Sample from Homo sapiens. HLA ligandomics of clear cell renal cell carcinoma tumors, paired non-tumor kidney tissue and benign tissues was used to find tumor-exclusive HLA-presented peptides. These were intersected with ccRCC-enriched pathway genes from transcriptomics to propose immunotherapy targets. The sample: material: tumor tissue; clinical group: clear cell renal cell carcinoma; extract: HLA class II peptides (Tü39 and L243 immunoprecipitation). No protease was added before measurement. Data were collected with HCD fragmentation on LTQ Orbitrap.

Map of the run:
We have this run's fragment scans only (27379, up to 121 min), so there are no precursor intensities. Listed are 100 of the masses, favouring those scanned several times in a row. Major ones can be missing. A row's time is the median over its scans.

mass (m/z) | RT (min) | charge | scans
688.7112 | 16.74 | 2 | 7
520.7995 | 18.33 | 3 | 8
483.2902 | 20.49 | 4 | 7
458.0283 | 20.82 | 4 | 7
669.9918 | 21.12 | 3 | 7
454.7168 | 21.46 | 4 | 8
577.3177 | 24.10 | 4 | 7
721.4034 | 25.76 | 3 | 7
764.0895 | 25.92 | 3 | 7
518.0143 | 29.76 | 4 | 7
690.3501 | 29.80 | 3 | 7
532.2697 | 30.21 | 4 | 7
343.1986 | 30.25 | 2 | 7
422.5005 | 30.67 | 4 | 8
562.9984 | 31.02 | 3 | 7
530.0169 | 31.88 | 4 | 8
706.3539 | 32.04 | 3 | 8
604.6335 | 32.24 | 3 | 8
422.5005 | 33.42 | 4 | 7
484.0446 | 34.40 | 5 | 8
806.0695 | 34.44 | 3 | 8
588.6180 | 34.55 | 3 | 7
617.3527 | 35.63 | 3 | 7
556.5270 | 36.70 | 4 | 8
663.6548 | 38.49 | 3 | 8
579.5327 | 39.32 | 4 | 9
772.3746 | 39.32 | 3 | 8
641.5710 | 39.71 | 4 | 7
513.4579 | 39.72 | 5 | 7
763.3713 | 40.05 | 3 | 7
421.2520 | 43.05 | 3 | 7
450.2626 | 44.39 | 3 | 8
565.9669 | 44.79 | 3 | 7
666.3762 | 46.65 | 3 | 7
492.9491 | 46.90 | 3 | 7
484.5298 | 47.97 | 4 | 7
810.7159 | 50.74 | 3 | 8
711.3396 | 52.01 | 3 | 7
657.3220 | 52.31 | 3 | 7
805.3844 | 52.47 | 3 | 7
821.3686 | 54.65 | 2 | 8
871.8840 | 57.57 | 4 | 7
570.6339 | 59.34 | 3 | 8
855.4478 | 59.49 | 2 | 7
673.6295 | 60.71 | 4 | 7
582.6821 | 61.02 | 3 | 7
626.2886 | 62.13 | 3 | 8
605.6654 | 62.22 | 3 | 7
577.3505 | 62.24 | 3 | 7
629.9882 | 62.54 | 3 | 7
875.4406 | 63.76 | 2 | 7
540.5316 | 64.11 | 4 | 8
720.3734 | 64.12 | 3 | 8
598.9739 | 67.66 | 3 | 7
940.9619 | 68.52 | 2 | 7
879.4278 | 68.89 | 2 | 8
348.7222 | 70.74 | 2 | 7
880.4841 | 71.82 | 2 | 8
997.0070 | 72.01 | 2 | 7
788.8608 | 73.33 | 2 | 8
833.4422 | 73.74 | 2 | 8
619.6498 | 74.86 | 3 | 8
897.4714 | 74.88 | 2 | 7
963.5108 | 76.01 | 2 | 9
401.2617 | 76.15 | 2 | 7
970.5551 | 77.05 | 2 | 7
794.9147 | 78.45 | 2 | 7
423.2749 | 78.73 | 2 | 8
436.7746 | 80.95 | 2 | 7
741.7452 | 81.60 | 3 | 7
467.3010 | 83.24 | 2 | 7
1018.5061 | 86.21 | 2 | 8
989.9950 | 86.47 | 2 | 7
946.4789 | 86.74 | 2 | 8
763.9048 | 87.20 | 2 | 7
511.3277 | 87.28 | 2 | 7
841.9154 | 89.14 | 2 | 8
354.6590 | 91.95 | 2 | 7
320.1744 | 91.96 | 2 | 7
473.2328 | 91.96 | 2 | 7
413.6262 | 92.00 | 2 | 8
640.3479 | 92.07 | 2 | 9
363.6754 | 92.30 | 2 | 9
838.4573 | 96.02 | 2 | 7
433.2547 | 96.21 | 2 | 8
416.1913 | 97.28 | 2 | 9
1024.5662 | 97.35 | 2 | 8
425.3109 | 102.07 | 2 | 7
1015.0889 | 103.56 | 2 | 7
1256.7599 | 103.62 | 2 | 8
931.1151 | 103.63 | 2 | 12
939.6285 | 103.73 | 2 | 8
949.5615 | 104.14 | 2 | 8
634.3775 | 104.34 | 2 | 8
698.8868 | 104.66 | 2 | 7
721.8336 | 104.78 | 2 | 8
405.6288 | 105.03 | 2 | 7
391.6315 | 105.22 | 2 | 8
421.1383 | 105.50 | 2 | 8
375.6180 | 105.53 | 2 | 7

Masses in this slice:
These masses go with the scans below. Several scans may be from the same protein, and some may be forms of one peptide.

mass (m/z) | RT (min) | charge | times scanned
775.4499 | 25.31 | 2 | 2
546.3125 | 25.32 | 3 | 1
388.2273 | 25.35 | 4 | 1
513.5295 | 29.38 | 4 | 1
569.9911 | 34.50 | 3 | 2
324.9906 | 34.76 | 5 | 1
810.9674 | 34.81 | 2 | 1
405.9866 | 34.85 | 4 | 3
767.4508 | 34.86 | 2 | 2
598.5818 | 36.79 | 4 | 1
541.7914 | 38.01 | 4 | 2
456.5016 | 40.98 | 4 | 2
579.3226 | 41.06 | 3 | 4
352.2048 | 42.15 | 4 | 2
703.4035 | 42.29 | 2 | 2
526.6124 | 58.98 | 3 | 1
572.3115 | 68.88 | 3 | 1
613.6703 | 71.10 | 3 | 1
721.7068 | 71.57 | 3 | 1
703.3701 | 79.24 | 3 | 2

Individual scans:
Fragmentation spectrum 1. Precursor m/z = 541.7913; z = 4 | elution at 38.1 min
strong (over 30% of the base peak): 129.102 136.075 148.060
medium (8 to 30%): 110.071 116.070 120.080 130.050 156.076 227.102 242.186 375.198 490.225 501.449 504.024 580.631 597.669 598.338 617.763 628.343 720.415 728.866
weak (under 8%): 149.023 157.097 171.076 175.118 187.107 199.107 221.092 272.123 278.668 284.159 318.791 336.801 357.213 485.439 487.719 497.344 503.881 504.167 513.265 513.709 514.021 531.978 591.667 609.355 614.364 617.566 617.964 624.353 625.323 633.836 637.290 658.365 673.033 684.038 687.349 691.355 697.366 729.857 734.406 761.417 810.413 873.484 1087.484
Marked peaks:
y1: 148.060
b2: 157.097
b5: 497.344
b8: 873.484
b16³⁺: 597.669
b18³⁺: 673.033
y1-H2O: 130.050
a2: 129.102
a3: 242.186
imm F: 120.080
Leading candidate: GVIKVFNDMKVRKSSTPEE
Assignment confidence: 0.90

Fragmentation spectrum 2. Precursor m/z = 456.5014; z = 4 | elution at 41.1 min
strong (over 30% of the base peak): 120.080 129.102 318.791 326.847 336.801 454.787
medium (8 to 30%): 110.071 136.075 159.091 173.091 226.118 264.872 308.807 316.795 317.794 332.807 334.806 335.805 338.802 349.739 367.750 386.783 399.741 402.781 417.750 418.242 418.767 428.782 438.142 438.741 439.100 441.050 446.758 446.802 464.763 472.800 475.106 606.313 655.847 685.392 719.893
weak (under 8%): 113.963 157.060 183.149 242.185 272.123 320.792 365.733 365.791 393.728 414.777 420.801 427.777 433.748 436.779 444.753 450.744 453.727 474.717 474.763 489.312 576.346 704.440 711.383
Marked peaks:
y5: 576.346
y6: 704.440
y7²⁺: 418.242
y10²⁺: 606.313
y11²⁺: 655.847
y12²⁺: 719.893
b3: 272.123
y12-NH3²⁺: 711.383
imm F: 120.080
Leading candidate: DGVIKVFNDMKVRKSS
Assignment confidence: 0.90

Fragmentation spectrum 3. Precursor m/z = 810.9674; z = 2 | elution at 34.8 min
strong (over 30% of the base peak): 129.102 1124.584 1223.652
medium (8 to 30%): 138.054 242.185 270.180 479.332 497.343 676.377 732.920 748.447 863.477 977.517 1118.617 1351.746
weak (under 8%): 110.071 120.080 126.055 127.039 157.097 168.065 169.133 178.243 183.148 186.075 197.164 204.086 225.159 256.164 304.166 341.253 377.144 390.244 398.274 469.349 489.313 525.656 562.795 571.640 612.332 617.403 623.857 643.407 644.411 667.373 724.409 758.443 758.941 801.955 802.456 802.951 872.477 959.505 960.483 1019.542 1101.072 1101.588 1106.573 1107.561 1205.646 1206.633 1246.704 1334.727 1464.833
Marked peaks:
y3: 390.244
y4: 489.313
y5: 617.403
y6: 748.447
y7: 863.477
y8: 977.517
y9: 1124.584
y9²⁺: 562.795
y10: 1223.652
y10²⁺: 612.332
y11: 1351.746
y11²⁺: 676.377
y12: 1464.833
y12²⁺: 732.920
b2: 157.097
b3: 270.180
b4: 398.274
b5: 497.343
b6: 644.411
y8-H2O: 959.505
y8-NH3: 960.483
y9-H2O: 1106.573
y9-NH3: 1107.561
y10-H2O: 1205.646
y10-NH3: 1206.633
y11-NH3: 1334.727
y11-H2O²⁺: 667.373
y12-NH3²⁺: 724.409
b5-H2O: 479.332
a2: 129.102
a3: 242.185
a5: 469.349
parent-H2O²⁺: 801.955
parent-NH3²⁺: 802.456
int(VIK): 341.253
int(FND): 377.144
imm F: 120.080
parent-NH3²⁺ isotope: 802.951
Leading candidate: GVIKVFNDMKVRKS
Assignment confidence: 0.99

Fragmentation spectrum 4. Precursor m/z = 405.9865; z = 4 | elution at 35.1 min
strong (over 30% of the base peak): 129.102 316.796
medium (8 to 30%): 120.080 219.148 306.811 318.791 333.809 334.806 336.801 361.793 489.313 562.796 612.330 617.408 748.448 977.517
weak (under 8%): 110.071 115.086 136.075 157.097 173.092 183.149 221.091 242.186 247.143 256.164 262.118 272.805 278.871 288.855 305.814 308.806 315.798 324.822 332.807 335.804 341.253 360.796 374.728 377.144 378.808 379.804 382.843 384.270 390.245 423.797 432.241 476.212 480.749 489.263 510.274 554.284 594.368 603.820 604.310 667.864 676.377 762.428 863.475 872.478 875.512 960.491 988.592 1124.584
The same neutral mass as scan 3, in a different charge state and at about the same time. Shared peaks include scan 3's y5, y6, y7, y8, y9, y9²⁺, y10²⁺ and y11²⁺.
Marked peaks:
y3: 390.245
y4: 489.313
y5: 617.408
y6: 748.448
y6²⁺: 374.728
y7: 863.475
y7²⁺: 432.241
y8: 977.517
y8²⁺: 489.263
y9: 1124.584
y9²⁺: 562.796
y10²⁺: 612.330
y11²⁺: 676.377
b2: 157.097
y8-NH3: 960.491
y8-NH3²⁺: 480.749
y9-NH3²⁺: 554.284
y10-NH3²⁺: 603.820
y11-NH3²⁺: 667.864
a2: 129.102
a3: 242.186
int(VF-CO): 219.148
int(VF): 247.143
int(FN): 262.118
int(VIK): 341.253
int(FND): 377.144
int(KVR): 384.270
int(VFND): 476.212
imm F: 120.080
Leading candidate: GVIKVFNDMKVRKS
Assignment confidence: 0.99

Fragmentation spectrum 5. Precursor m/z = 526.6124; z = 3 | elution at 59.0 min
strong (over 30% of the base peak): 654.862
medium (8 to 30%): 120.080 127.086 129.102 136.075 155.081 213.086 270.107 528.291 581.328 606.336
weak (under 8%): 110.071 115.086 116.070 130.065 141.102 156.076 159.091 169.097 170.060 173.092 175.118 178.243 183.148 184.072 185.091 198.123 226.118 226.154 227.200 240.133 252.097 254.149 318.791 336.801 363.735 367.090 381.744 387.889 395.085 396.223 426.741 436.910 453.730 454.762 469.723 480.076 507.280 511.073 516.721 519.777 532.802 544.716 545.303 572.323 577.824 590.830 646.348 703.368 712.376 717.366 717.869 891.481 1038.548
Marked peaks:
y8²⁺: 528.291
y9²⁺: 577.824
y10²⁺: 606.336
y11²⁺: 654.862
y11³⁺: 436.910
y12²⁺: 712.376
b2: 155.081
b3: 270.107
y8-NH3: 1038.548
y8-NH3²⁺: 519.777
y11-NH3²⁺: 646.348
y12-H2O²⁺: 703.368
b3-H2O: 252.097
a2: 127.086
int(PA-CO): 141.102
int(PA): 169.097
int(PD-CO): 185.091
int(PD): 213.086
int(PGV): 254.149
imm F: 120.080
imm Y: 136.075
Leading candidate: GPDPGVPAYRFVRF
Assignment confidence: 0.90

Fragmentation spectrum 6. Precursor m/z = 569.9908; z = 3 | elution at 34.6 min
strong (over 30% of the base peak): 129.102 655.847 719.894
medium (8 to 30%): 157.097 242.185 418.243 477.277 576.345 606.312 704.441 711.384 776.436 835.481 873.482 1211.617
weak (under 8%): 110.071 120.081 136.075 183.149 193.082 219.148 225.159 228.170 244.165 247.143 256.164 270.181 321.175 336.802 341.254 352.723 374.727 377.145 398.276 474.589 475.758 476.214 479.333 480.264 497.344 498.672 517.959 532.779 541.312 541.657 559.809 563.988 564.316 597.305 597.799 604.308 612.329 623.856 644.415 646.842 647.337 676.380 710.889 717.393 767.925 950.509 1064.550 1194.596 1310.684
Against scan 3, this peptide measures about 87.03 Da heavier. Shared peaks include scan 3's b2, b3, b4, b5 and b6. Moved by the same mass: scan 3's y3 to 477.277 (y4 here), y4 to 576.345 (y5 here), y5 to 704.441 (y6 here), y6 to 835.481 (y7 here), y7 to 950.509 (y8 here).
Marked peaks:
y2: 193.082
y3: 321.175
y4: 477.277
y5: 576.345
y6: 704.441
y6²⁺: 352.723
y7: 835.481
y7²⁺: 418.243
y8: 950.509
y8²⁺: 475.758
y9: 1064.550
y9²⁺: 532.779
y10: 1211.617
y10²⁺: 606.312
y11: 1310.684
y11²⁺: 655.847
y12²⁺: 719.894
y12³⁺: 480.264
y13²⁺: 776.436
y13³⁺: 517.959
b2: 157.097
b3: 270.181
b4: 398.276
b5: 497.344
b6: 644.415
b8: 873.482
y10-NH3: 1194.596
y10-H2O²⁺: 597.305
y10-NH3²⁺: 597.799
y11-H2O²⁺: 646.842
y11-NH3²⁺: 647.337
y12-H2O²⁺: 710.889
y12-NH3²⁺: 711.384
y13-NH3²⁺: 767.925
b5-H2O: 479.333
a2: 129.102
a3: 242.185
parent-H2O³⁺: 563.988
parent-NH3³⁺: 564.316
int(VF-CO): 219.148
int(KV): 228.170
int(VF): 247.143
int(VIK): 341.254
int(FND): 377.145
int(VFND): 476.214
imm F: 120.081
Leading candidate: GVIKVFNDMKVRKSS
Assignment confidence: 0.99

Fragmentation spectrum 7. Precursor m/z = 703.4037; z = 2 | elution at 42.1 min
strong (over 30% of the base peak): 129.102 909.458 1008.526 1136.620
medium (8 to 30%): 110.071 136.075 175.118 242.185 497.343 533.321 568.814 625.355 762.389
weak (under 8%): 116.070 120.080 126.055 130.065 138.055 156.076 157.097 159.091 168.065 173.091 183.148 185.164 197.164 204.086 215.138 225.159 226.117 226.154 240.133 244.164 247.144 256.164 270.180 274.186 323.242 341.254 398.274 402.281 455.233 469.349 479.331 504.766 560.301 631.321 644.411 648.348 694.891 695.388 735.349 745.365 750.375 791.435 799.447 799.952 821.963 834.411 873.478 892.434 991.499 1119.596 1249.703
Compared with scan 4, the neutral mass is about 215.12 Da lighter. Shared peaks include scan 4's b2. Shifted by that mass: scan 4's y3 to 175.118 (y1 here), y4 to 274.186 (y2 here), y5 to 402.281 (y3 here), y6 to 533.321 (y4 here), y7 to 648.348 (y5 here).
Marked peaks:
y1: 175.118
y2: 274.186
y3: 402.281
y4: 533.321
y5: 648.348
y6: 762.389
y7: 909.458
y7²⁺: 455.233
y8: 1008.526
y8²⁺: 504.766
y9: 1136.620
y9²⁺: 568.814
y10: 1249.703
y10²⁺: 625.355
b2: 157.097
b3: 270.180
b4: 398.274
b5: 497.343
b6: 644.411
b8: 873.478
y5-NH3: 631.321
y6-NH3: 745.365
y7-NH3: 892.434
y8-NH3: 991.499
y9-NH3: 1119.596
y9-NH3²⁺: 560.301
b5-H2O: 479.331
a2: 129.102
a3: 242.185
a5: 469.349
parent-NH3²⁺: 694.891
int(VF): 247.144
int(VIK): 341.254
imm F: 120.080
parent-NH3²⁺ isotope: 695.388
Leading candidate: GVIKVFNDMKVR
Assignment confidence: 0.99

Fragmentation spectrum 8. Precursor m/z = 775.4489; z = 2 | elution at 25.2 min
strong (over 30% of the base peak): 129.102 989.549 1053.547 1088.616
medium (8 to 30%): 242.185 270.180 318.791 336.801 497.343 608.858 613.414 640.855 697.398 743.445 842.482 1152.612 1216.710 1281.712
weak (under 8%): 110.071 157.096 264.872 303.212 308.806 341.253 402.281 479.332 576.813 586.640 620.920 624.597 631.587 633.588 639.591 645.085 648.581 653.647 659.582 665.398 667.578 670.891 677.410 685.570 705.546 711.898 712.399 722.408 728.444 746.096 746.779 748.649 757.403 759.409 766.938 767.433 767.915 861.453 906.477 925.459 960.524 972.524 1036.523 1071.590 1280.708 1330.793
Compared with scan 4, the neutral mass is about 71.03 Da lighter. Recurring here: that scan's b2. Moved by the same mass, divided by the ion's charge: that scan's y6 to 677.410 (y5 here), y8 to 906.477 (y7 here), y9 to 1053.547 (y8 here), y10²⁺ to 576.813 (y9²⁺ here), y11²⁺ to 640.855 (y10²⁺ here).
Marked peaks:
y2: 303.212
y3: 402.281
y5: 677.410
y7: 906.477
y8: 1053.547
y9: 1152.612
y9²⁺: 576.813
y10: 1280.708
y10²⁺: 640.855
y11²⁺: 697.398
b2: 157.096
b3: 270.180
b5: 497.343
y5-CH4SO: 613.414
y7-CH4SO: 842.482
y8-CH4SO: 989.549
y8-NH3: 1036.523
y9-CH4SO: 1088.616
y10-CH4SO: 1216.710
y10-CH4SO²⁺: 608.858
y11-CH4SO²⁺: 665.398
b5-H2O: 479.332
a2: 129.102
a3: 242.185
parent-CH4SO²⁺: 743.445
parent-NH3²⁺: 766.938
int(VIK): 341.253
parent-NH3²⁺ isotope: 767.433
y10 isotope: 1281.712
Leading candidate: GVIKVFNDM(+15.99)KVRK
Assignment confidence: 0.99

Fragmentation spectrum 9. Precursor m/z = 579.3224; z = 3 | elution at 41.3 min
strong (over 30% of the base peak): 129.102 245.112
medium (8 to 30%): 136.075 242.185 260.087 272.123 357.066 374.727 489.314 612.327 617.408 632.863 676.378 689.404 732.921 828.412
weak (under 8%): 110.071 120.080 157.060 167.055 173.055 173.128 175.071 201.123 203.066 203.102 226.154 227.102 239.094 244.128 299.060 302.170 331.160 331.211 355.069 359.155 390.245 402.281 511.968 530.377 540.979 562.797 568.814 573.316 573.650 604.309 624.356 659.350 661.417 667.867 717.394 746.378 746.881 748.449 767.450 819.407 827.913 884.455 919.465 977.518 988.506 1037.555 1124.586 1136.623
Relative to scan 2, the neutral mass is about 87.03 Da lighter. Recurring here: scan 2's b3. Moved by the same mass, divided by the ion's charge: that scan's y5 to 489.314 (y4 here), y6 to 617.408 (y5 here), y7²⁺ to 374.727 (y6²⁺ here), y10²⁺ to 562.797 (y9²⁺ here), y11²⁺ to 612.327 (y10²⁺ here).
Marked peaks:
y3: 390.245
y4: 489.314
y5: 617.408
y6: 748.449
y6²⁺: 374.727
y8: 977.518
y9: 1124.586
y9²⁺: 562.797
y10²⁺: 612.327
y11²⁺: 676.378
y12²⁺: 732.921
y14³⁺: 540.979
b2: 173.055
b3: 272.123
b9: 988.506
y11-NH3²⁺: 667.867
a3: 244.128
parent-H2O³⁺: 573.316
parent-NH3³⁺: 573.650
imm F: 120.080
Leading candidate: DGVIKVFNDMKVRKS
Assignment confidence: 0.99

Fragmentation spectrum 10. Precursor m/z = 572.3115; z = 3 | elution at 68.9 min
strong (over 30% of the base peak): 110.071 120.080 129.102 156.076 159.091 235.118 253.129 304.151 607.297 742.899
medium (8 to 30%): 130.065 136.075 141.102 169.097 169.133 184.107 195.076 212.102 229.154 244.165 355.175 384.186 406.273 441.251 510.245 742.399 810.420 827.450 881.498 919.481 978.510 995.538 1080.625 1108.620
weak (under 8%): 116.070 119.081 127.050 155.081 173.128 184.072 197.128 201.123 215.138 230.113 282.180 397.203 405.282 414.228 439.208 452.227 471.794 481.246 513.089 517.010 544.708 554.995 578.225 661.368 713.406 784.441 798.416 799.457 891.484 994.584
Marked peaks:
y1: 156.076
y2: 253.129
y3: 439.208
y4: 510.245
y5: 607.297
y5²⁺: 304.151
b2: 212.102
b8: 827.450
b8²⁺: 414.228
b10: 995.538
b11: 1108.620
y2-H2O: 235.118
b2-NH3: 195.076
b8-NH3: 810.420
b10-NH3: 978.510
a2: 184.107
a8: 799.457
a11: 1080.625
int(AP-CO): 141.102
int(PG): 155.081
int(AP): 169.097
int(LAP): 282.180
int(PAW): 355.175
int(PAWP): 452.227
imm H: 110.071
imm F: 120.080
imm W: 159.091
Leading candidate: NPGAFRLAPALPAWPH
Assignment confidence: 0.99

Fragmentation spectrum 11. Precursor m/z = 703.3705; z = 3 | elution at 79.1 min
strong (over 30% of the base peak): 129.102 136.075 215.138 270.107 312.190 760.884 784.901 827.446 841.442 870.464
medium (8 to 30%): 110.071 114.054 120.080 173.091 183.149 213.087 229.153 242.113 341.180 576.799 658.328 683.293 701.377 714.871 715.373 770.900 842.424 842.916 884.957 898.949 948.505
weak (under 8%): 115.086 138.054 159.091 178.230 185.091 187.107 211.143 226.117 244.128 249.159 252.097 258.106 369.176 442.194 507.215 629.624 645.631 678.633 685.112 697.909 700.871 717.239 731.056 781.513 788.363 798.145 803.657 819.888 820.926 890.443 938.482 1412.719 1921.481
Marked peaks:
y2: 215.138
y3: 312.190
y14²⁺: 870.464
y16²⁺: 948.505
b2: 213.087
b3: 270.107
b4: 369.176
b13²⁺: 760.884
b14²⁺: 842.424
b15²⁺: 898.949
b3-H2O: 252.097
b15-NH3²⁺: 890.443
b16-H2O²⁺: 938.482
a2: 185.091
a3: 242.113
a4: 341.180
int(IP-CO): 183.149
int(IP): 211.143
imm F: 120.080
imm Y: 136.075
Leading candidate: DPGVPAYRFVRFDYIPPV
Assignment confidence: 0.90

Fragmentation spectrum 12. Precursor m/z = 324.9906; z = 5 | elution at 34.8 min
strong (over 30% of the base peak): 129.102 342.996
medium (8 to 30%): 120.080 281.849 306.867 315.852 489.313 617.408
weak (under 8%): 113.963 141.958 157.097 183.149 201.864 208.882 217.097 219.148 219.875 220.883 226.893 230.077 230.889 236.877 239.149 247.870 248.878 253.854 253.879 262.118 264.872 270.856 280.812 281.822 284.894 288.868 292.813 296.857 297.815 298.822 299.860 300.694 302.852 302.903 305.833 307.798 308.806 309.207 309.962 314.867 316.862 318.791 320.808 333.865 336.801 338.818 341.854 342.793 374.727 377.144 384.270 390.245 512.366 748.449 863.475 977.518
The same neutral mass as scan 4, at another charge and at about the same time. Shared peaks include that scan's b2, y3, y4, y5, y6, y6²⁺, y7 and y8.
Marked peaks:
y3: 390.245
y4: 489.313
y5: 617.408
y5²⁺: 309.207
y6: 748.449
y6²⁺: 374.727
y7: 863.475
y8: 977.518
b2: 157.097
y5-NH3²⁺: 300.694
a2: 129.102
int(FND): 377.144
int(KVR): 384.270
int(KVRK): 512.366
imm F: 120.080
Leading candidate: GVIKVFNDMKVRKS
Assignment confidence: 0.99

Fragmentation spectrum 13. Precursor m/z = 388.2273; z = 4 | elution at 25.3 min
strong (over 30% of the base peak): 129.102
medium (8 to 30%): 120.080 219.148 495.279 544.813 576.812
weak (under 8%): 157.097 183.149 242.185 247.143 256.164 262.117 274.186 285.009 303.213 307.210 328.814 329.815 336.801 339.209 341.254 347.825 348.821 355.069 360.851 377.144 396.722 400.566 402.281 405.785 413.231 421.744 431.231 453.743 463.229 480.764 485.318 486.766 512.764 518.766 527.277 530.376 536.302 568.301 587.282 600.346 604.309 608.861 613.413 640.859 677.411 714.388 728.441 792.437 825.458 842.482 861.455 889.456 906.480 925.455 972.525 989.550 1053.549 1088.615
The same neutral mass as scan 8, at another charge and at about the same time. Shared peaks include that scan's b2, y2, y3, y5, y7, y8, y9²⁺ and y10²⁺.
Marked peaks:
y2: 303.213
y3: 402.281
y4: 530.376
y5: 677.411
y5²⁺: 339.209
y6: 792.437
y6²⁺: 396.722
y7: 906.480
y7²⁺: 453.743
y8: 1053.549
y8²⁺: 527.277
y9²⁺: 576.812
y10²⁺: 640.859
b2: 157.097
y5-CH4SO: 613.413
y5-CH4SO²⁺: 307.210
y6-CH4SO: 728.441
y7-CH4SO: 842.482
y7-NH3: 889.456
y7-CH4SO²⁺: 421.744
y8-CH4SO: 989.550
y8-CH4SO²⁺: 495.279
y8-NH3²⁺: 518.766
y9-CH4SO: 1088.615
y9-CH4SO²⁺: 544.813
y9-NH3²⁺: 568.301
y10-CH4SO²⁺: 608.861
a2: 129.102
a3: 242.185
int(VF-CO): 219.148
int(VF): 247.143
int(FN): 262.117
int(VIK): 341.254
int(FND): 377.144
imm F: 120.080
Leading candidate: GVIKVFNDM(+15.99)KVRK
Assignment confidence: 0.99

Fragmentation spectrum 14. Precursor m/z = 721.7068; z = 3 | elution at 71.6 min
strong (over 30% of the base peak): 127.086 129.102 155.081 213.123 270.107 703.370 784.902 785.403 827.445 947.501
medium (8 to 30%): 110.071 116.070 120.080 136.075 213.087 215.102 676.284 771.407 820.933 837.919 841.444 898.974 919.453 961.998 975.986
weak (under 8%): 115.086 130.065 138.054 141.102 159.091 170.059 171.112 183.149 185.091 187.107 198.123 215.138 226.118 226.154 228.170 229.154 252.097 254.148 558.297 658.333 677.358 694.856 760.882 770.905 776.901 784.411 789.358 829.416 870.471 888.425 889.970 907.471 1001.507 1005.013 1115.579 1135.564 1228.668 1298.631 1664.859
Compared with scan 5, the neutral mass is about 585.28 Da heavier. Shared peaks include scan 5's b2 and b3. Shifted by that mass, divided by the ion's charge: scan 5's y8²⁺ to 820.933 (y13²⁺ here), y9²⁺ to 870.471 (y14²⁺ here), y10²⁺ to 898.974 (y15²⁺ here), y11²⁺ to 947.501 (y16²⁺ here), y12²⁺ to 1005.013 (y17²⁺ here).
Marked peaks:
y1: 116.070
y2: 213.123
y7: 907.471
y13²⁺: 820.933
y14²⁺: 870.471
y15²⁺: 898.974
y16²⁺: 947.501
y17²⁺: 1005.013
b2: 155.081
b3: 270.107
b15²⁺: 837.919
b16²⁺: 919.453
b17²⁺: 975.986
y15-H2O²⁺: 889.970
b3-H2O: 252.097
b14-H2O²⁺: 771.407
a2: 127.086
int(PD-CO): 185.091
int(PD): 213.087
int(PGV): 254.148
imm F: 120.080
imm Y: 136.075
Leading candidate: GPDPGVPAYRFVRFDYIPP
Assignment confidence: 0.98

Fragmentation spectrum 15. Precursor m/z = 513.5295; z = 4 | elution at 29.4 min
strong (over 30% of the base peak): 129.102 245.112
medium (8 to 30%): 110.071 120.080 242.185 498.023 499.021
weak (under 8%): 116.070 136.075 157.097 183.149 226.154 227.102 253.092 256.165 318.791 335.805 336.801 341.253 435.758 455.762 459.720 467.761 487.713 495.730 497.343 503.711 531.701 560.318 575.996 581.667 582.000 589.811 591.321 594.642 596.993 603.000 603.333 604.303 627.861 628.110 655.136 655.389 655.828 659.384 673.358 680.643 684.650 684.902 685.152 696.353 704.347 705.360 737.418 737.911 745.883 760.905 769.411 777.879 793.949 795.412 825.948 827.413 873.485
Compared with scan 8, the neutral mass is about 501.21 Da heavier. Shared peaks include scan 8's b2 and b5. Shifted by that mass, divided by the ion's charge: scan 8's y9²⁺ to 827.413 (y14²⁺ here).
Marked peaks:
y2: 245.112
y10²⁺: 589.811
y12²⁺: 704.347
y13²⁺: 777.879
y14²⁺: 827.413
y15³⁺: 594.642
b2: 157.097
b5: 497.343
b8: 873.485
b16³⁺: 603.000
y2-H2O: 227.102
y13-CH4SO²⁺: 745.883
y14-CH4SO²⁺: 795.412
a2: 129.102
a3: 242.185
int(VIK): 341.253
imm F: 120.080
b16³⁺ isotope: 603.333
Leading candidate: GVIKVFNDM(+15.99)KVRKSSTPE
Assignment confidence: 0.90

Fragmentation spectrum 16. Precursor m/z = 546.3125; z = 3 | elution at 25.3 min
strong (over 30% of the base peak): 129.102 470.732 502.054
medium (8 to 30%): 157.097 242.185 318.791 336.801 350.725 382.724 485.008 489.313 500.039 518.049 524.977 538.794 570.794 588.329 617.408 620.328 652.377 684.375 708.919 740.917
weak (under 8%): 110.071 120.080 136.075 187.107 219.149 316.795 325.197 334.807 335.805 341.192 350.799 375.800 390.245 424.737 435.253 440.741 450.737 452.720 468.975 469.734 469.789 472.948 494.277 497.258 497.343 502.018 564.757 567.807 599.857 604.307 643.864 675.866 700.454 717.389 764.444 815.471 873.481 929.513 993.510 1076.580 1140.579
Relative to scan 3, the neutral mass is about 16.00 Da heavier. Shared peaks include scan 3's b2, b5, y3, y4 and y5. Moved by the same mass, divided by the ion's charge: that scan's y6 to 764.444, y8 to 993.510, y9 to 1140.579, y9²⁺ to 570.794, y10²⁺ to 620.328.
Marked peaks:
y3: 390.245
y4: 489.313
y5: 617.408
y6: 764.444
y6²⁺: 382.724
y8: 993.510
y8²⁺: 497.258
y9: 1140.579
y9²⁺: 570.794
y10²⁺: 620.328
y11²⁺: 684.375
y12²⁺: 740.917
y12³⁺: 494.277
b2: 157.097
b5: 497.343
b8: 873.481
y6-CH4SO²⁺: 350.725
y7-CH4SO: 815.471
y8-CH4SO: 929.513
y9-CH4SO: 1076.580
y9-CH4SO²⁺: 538.794
y10-CH4SO²⁺: 588.329
y11-CH4SO²⁺: 652.377
y11-NH3²⁺: 675.866
y12-CH4SO²⁺: 708.919
a2: 129.102
a3: 242.185
parent-CH4SO³⁺: 524.977
imm F: 120.080
Leading candidate: GVIKVFNDM(+15.99)KVRKS
Assignment confidence: 0.99

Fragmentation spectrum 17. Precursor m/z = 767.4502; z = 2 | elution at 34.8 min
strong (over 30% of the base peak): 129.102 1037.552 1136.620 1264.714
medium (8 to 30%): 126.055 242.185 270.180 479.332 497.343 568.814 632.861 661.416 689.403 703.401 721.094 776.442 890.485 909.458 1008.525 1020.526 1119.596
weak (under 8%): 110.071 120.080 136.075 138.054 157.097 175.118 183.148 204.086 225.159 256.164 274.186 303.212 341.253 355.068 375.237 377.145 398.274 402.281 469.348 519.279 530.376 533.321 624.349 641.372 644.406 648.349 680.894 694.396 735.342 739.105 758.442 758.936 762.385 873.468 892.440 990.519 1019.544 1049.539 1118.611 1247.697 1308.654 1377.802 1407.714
Compared with scan 13, this peptide measures about 15.99 Da lighter. Shared peaks include that scan's b2, y2, y3 and y4. Shifted by that mass, divided by the ion's charge: that scan's y5 to 661.416, y6 to 776.442, y7 to 890.485, y8 to 1037.552, y8²⁺ to 519.279.
Marked peaks:
y2: 303.212
y3: 402.281
y4: 530.376
y5: 661.416
y6: 776.442
y7: 890.485
y8: 1037.552
y8²⁺: 519.279
y9: 1136.620
y9²⁺: 568.814
y10: 1264.714
y10²⁺: 632.861
y11: 1377.802
y11²⁺: 689.403
b2: 157.097
b3: 270.180
b4: 398.274
b5: 497.343
b6: 644.406
b12²⁺: 694.396
y8-H2O: 1019.544
y8-NH3: 1020.526
y9-H2O: 1118.611
y9-NH3: 1119.596
y10-NH3: 1247.697
y10-NH3²⁺: 624.349
y11-NH3²⁺: 680.894
b5-H2O: 479.332
a2: 129.102
a3: 242.185
a5: 469.348
parent-NH3²⁺: 758.936
int(VIK): 341.253
int(KVF): 375.237
int(FND): 377.145
imm F: 120.080
Leading candidate: GVIKVFNDMKVRK
Assignment confidence: 0.99

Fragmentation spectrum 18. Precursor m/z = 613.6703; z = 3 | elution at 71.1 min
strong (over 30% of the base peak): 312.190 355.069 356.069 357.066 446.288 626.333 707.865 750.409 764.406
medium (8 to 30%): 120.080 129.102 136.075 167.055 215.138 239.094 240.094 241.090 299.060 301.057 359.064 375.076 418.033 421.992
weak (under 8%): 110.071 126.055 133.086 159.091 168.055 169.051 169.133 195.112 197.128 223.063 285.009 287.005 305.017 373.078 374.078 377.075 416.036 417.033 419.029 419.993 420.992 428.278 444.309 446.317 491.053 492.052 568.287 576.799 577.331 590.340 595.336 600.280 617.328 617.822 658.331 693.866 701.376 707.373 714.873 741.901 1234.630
Against scan 11, this peptide measures about 269.10 Da lighter. The peaks in common include scan 11's y2 and y3. Shifted by that mass, divided by the ion's charge: that scan's b13²⁺ to 626.333 (b10²⁺ here), b14²⁺ to 707.865 (b11²⁺ here), b15²⁺ to 764.406 (b12²⁺ here).
Marked peaks:
y2: 215.138
y3: 312.190
b2: 197.128
b10²⁺: 626.333
b11²⁺: 707.865
b12²⁺: 764.406
b10-NH3: 1234.630
b10-H2O²⁺: 617.328
b10-NH3²⁺: 617.822
a2: 169.133
imm F: 120.080
imm Y: 136.075
Leading candidate: VPAYRFVRFDYIPPV
Assignment confidence: 0.90

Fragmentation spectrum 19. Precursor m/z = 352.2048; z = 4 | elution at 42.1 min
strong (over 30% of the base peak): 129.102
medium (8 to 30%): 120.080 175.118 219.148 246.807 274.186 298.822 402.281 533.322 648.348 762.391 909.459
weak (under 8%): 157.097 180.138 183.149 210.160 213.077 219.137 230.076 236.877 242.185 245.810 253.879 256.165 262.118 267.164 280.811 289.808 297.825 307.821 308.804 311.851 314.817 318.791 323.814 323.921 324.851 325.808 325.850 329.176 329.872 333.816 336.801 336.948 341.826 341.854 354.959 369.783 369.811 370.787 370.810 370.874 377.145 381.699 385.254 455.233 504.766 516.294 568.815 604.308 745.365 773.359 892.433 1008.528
Same neutral mass as scan 7, at another charge and at about the same time. Recurring here: that scan's y4, y5, y6, y7, y7²⁺, y8, y8²⁺ and y9²⁺.
Marked peaks:
y1: 175.118
y2: 274.186
y3: 402.281
y4: 533.322
y4²⁺: 267.164
y5: 648.348
y6: 762.391
y6²⁺: 381.699
y7: 909.459
y7²⁺: 455.233
y8: 1008.528
y8²⁺: 504.766
y9²⁺: 568.815
b2: 157.097
y3-NH3: 385.254
y4-NH3: 516.294
y6-NH3: 745.365
y7-NH3: 892.433
a2: 129.102
a3: 242.185
int(ND): 230.076
int(FN): 262.118
int(FND): 377.145
imm F: 120.080
Leading candidate: GVIKVFNDMKVR
Assignment confidence: 0.99

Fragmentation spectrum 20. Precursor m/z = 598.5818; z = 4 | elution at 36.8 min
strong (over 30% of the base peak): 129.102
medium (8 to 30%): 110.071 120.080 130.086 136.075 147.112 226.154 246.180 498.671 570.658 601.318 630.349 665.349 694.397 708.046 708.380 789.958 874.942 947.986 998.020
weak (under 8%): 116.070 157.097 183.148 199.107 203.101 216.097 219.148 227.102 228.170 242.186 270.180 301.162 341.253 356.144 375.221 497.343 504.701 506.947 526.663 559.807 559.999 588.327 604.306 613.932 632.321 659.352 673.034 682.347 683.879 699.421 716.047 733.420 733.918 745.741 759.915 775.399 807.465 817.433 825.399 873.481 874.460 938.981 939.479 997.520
Compared with scan 1, the neutral mass is about 227.16 Da heavier. The peaks in common include that scan's b2, b5, b8 and b18³⁺. Moved by the same mass: scan 1's y1 to 375.221 (y3 here).
Marked peaks:
y1: 147.112
y2: 246.180
y3: 375.221
y5: 601.318
y5²⁺: 301.162
y11²⁺: 630.349
y13²⁺: 759.915
y13³⁺: 506.947
y14²⁺: 817.433
y16²⁺: 947.986
y16³⁺: 632.321
y17²⁺: 997.520
y17³⁺: 665.349
y18³⁺: 708.046
y19³⁺: 745.741
b2: 157.097
b3: 270.180
b5: 497.343
b8: 873.481
b12²⁺: 694.397
b18³⁺: 673.034
b19³⁺: 716.047
y1-NH3: 130.086
y2-H2O: 228.170
y16-H2O²⁺: 938.981
y16-NH3²⁺: 939.479
a2: 129.102
a3: 242.186
int(TP): 199.107
int(PE): 227.102
int(VIK): 341.253
int(PEE): 356.144
imm F: 120.080
y18³⁺ isotope: 708.380
y17²⁺ isotope: 998.020
Leading candidate: GVIKVFNDMKVRKSSTPEEVK
Assignment confidence: 0.99

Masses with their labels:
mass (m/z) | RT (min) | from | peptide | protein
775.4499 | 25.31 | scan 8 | GVIKVFNDM(+15.99)KVRK | CFL1
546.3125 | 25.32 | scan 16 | GVIKVFNDM(+15.99)KVRKS | CFL1
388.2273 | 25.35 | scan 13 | GVIKVFNDM(+15.99)KVRK | CFL1
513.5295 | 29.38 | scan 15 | GVIKVFNDM(+15.99)KVRKSSTPE | CFL1
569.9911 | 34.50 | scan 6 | GVIKVFNDMKVRKSS | CFL1
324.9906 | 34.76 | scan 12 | GVIKVFNDMKVRKS | CFL1
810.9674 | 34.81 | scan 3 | GVIKVFNDMKVRKS | CFL1
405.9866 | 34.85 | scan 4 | GVIKVFNDMKVRKS | CFL1
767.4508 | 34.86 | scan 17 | GVIKVFNDMKVRK | CFL1
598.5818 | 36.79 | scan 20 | GVIKVFNDMKVRKSSTPEEVK | CFL1
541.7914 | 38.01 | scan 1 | GVIKVFNDMKVRKSSTPEE | CFL1
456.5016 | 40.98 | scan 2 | DGVIKVFNDMKVRKSS | CFL1
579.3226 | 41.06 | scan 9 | DGVIKVFNDMKVRKS | CFL1
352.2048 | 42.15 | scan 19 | GVIKVFNDMKVR | CFL1
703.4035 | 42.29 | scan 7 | GVIKVFNDMKVR | CFL1
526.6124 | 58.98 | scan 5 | GPDPGVPAYRFVRF | THBS2
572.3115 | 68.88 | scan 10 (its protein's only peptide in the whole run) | NPGAFRLAPALPAWPH | NSUN5 (rests on one peptide)
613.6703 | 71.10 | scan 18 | VPAYRFVRFDYIPPV | THBS2
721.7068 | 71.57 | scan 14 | GPDPGVPAYRFVRFDYIPP | THBS2
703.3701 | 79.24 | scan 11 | DPGVPAYRFVRFDYIPPV | THBS2

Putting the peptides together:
- Scans 1, 2, 3, 4, 6, 7, 8, 9, 12, 13, 15, 16, 17, 19 and 20: 9 peptides of Cofilin-1 (CFL1, P23528). These scans cover residues 9-30 of its 166 residues.
- Scans 5, 11, 14 and 18: 4 peptides of Thrombospondin-2 (THBS2, P35442). These scans cover residues 47-66 of its 1172 residues.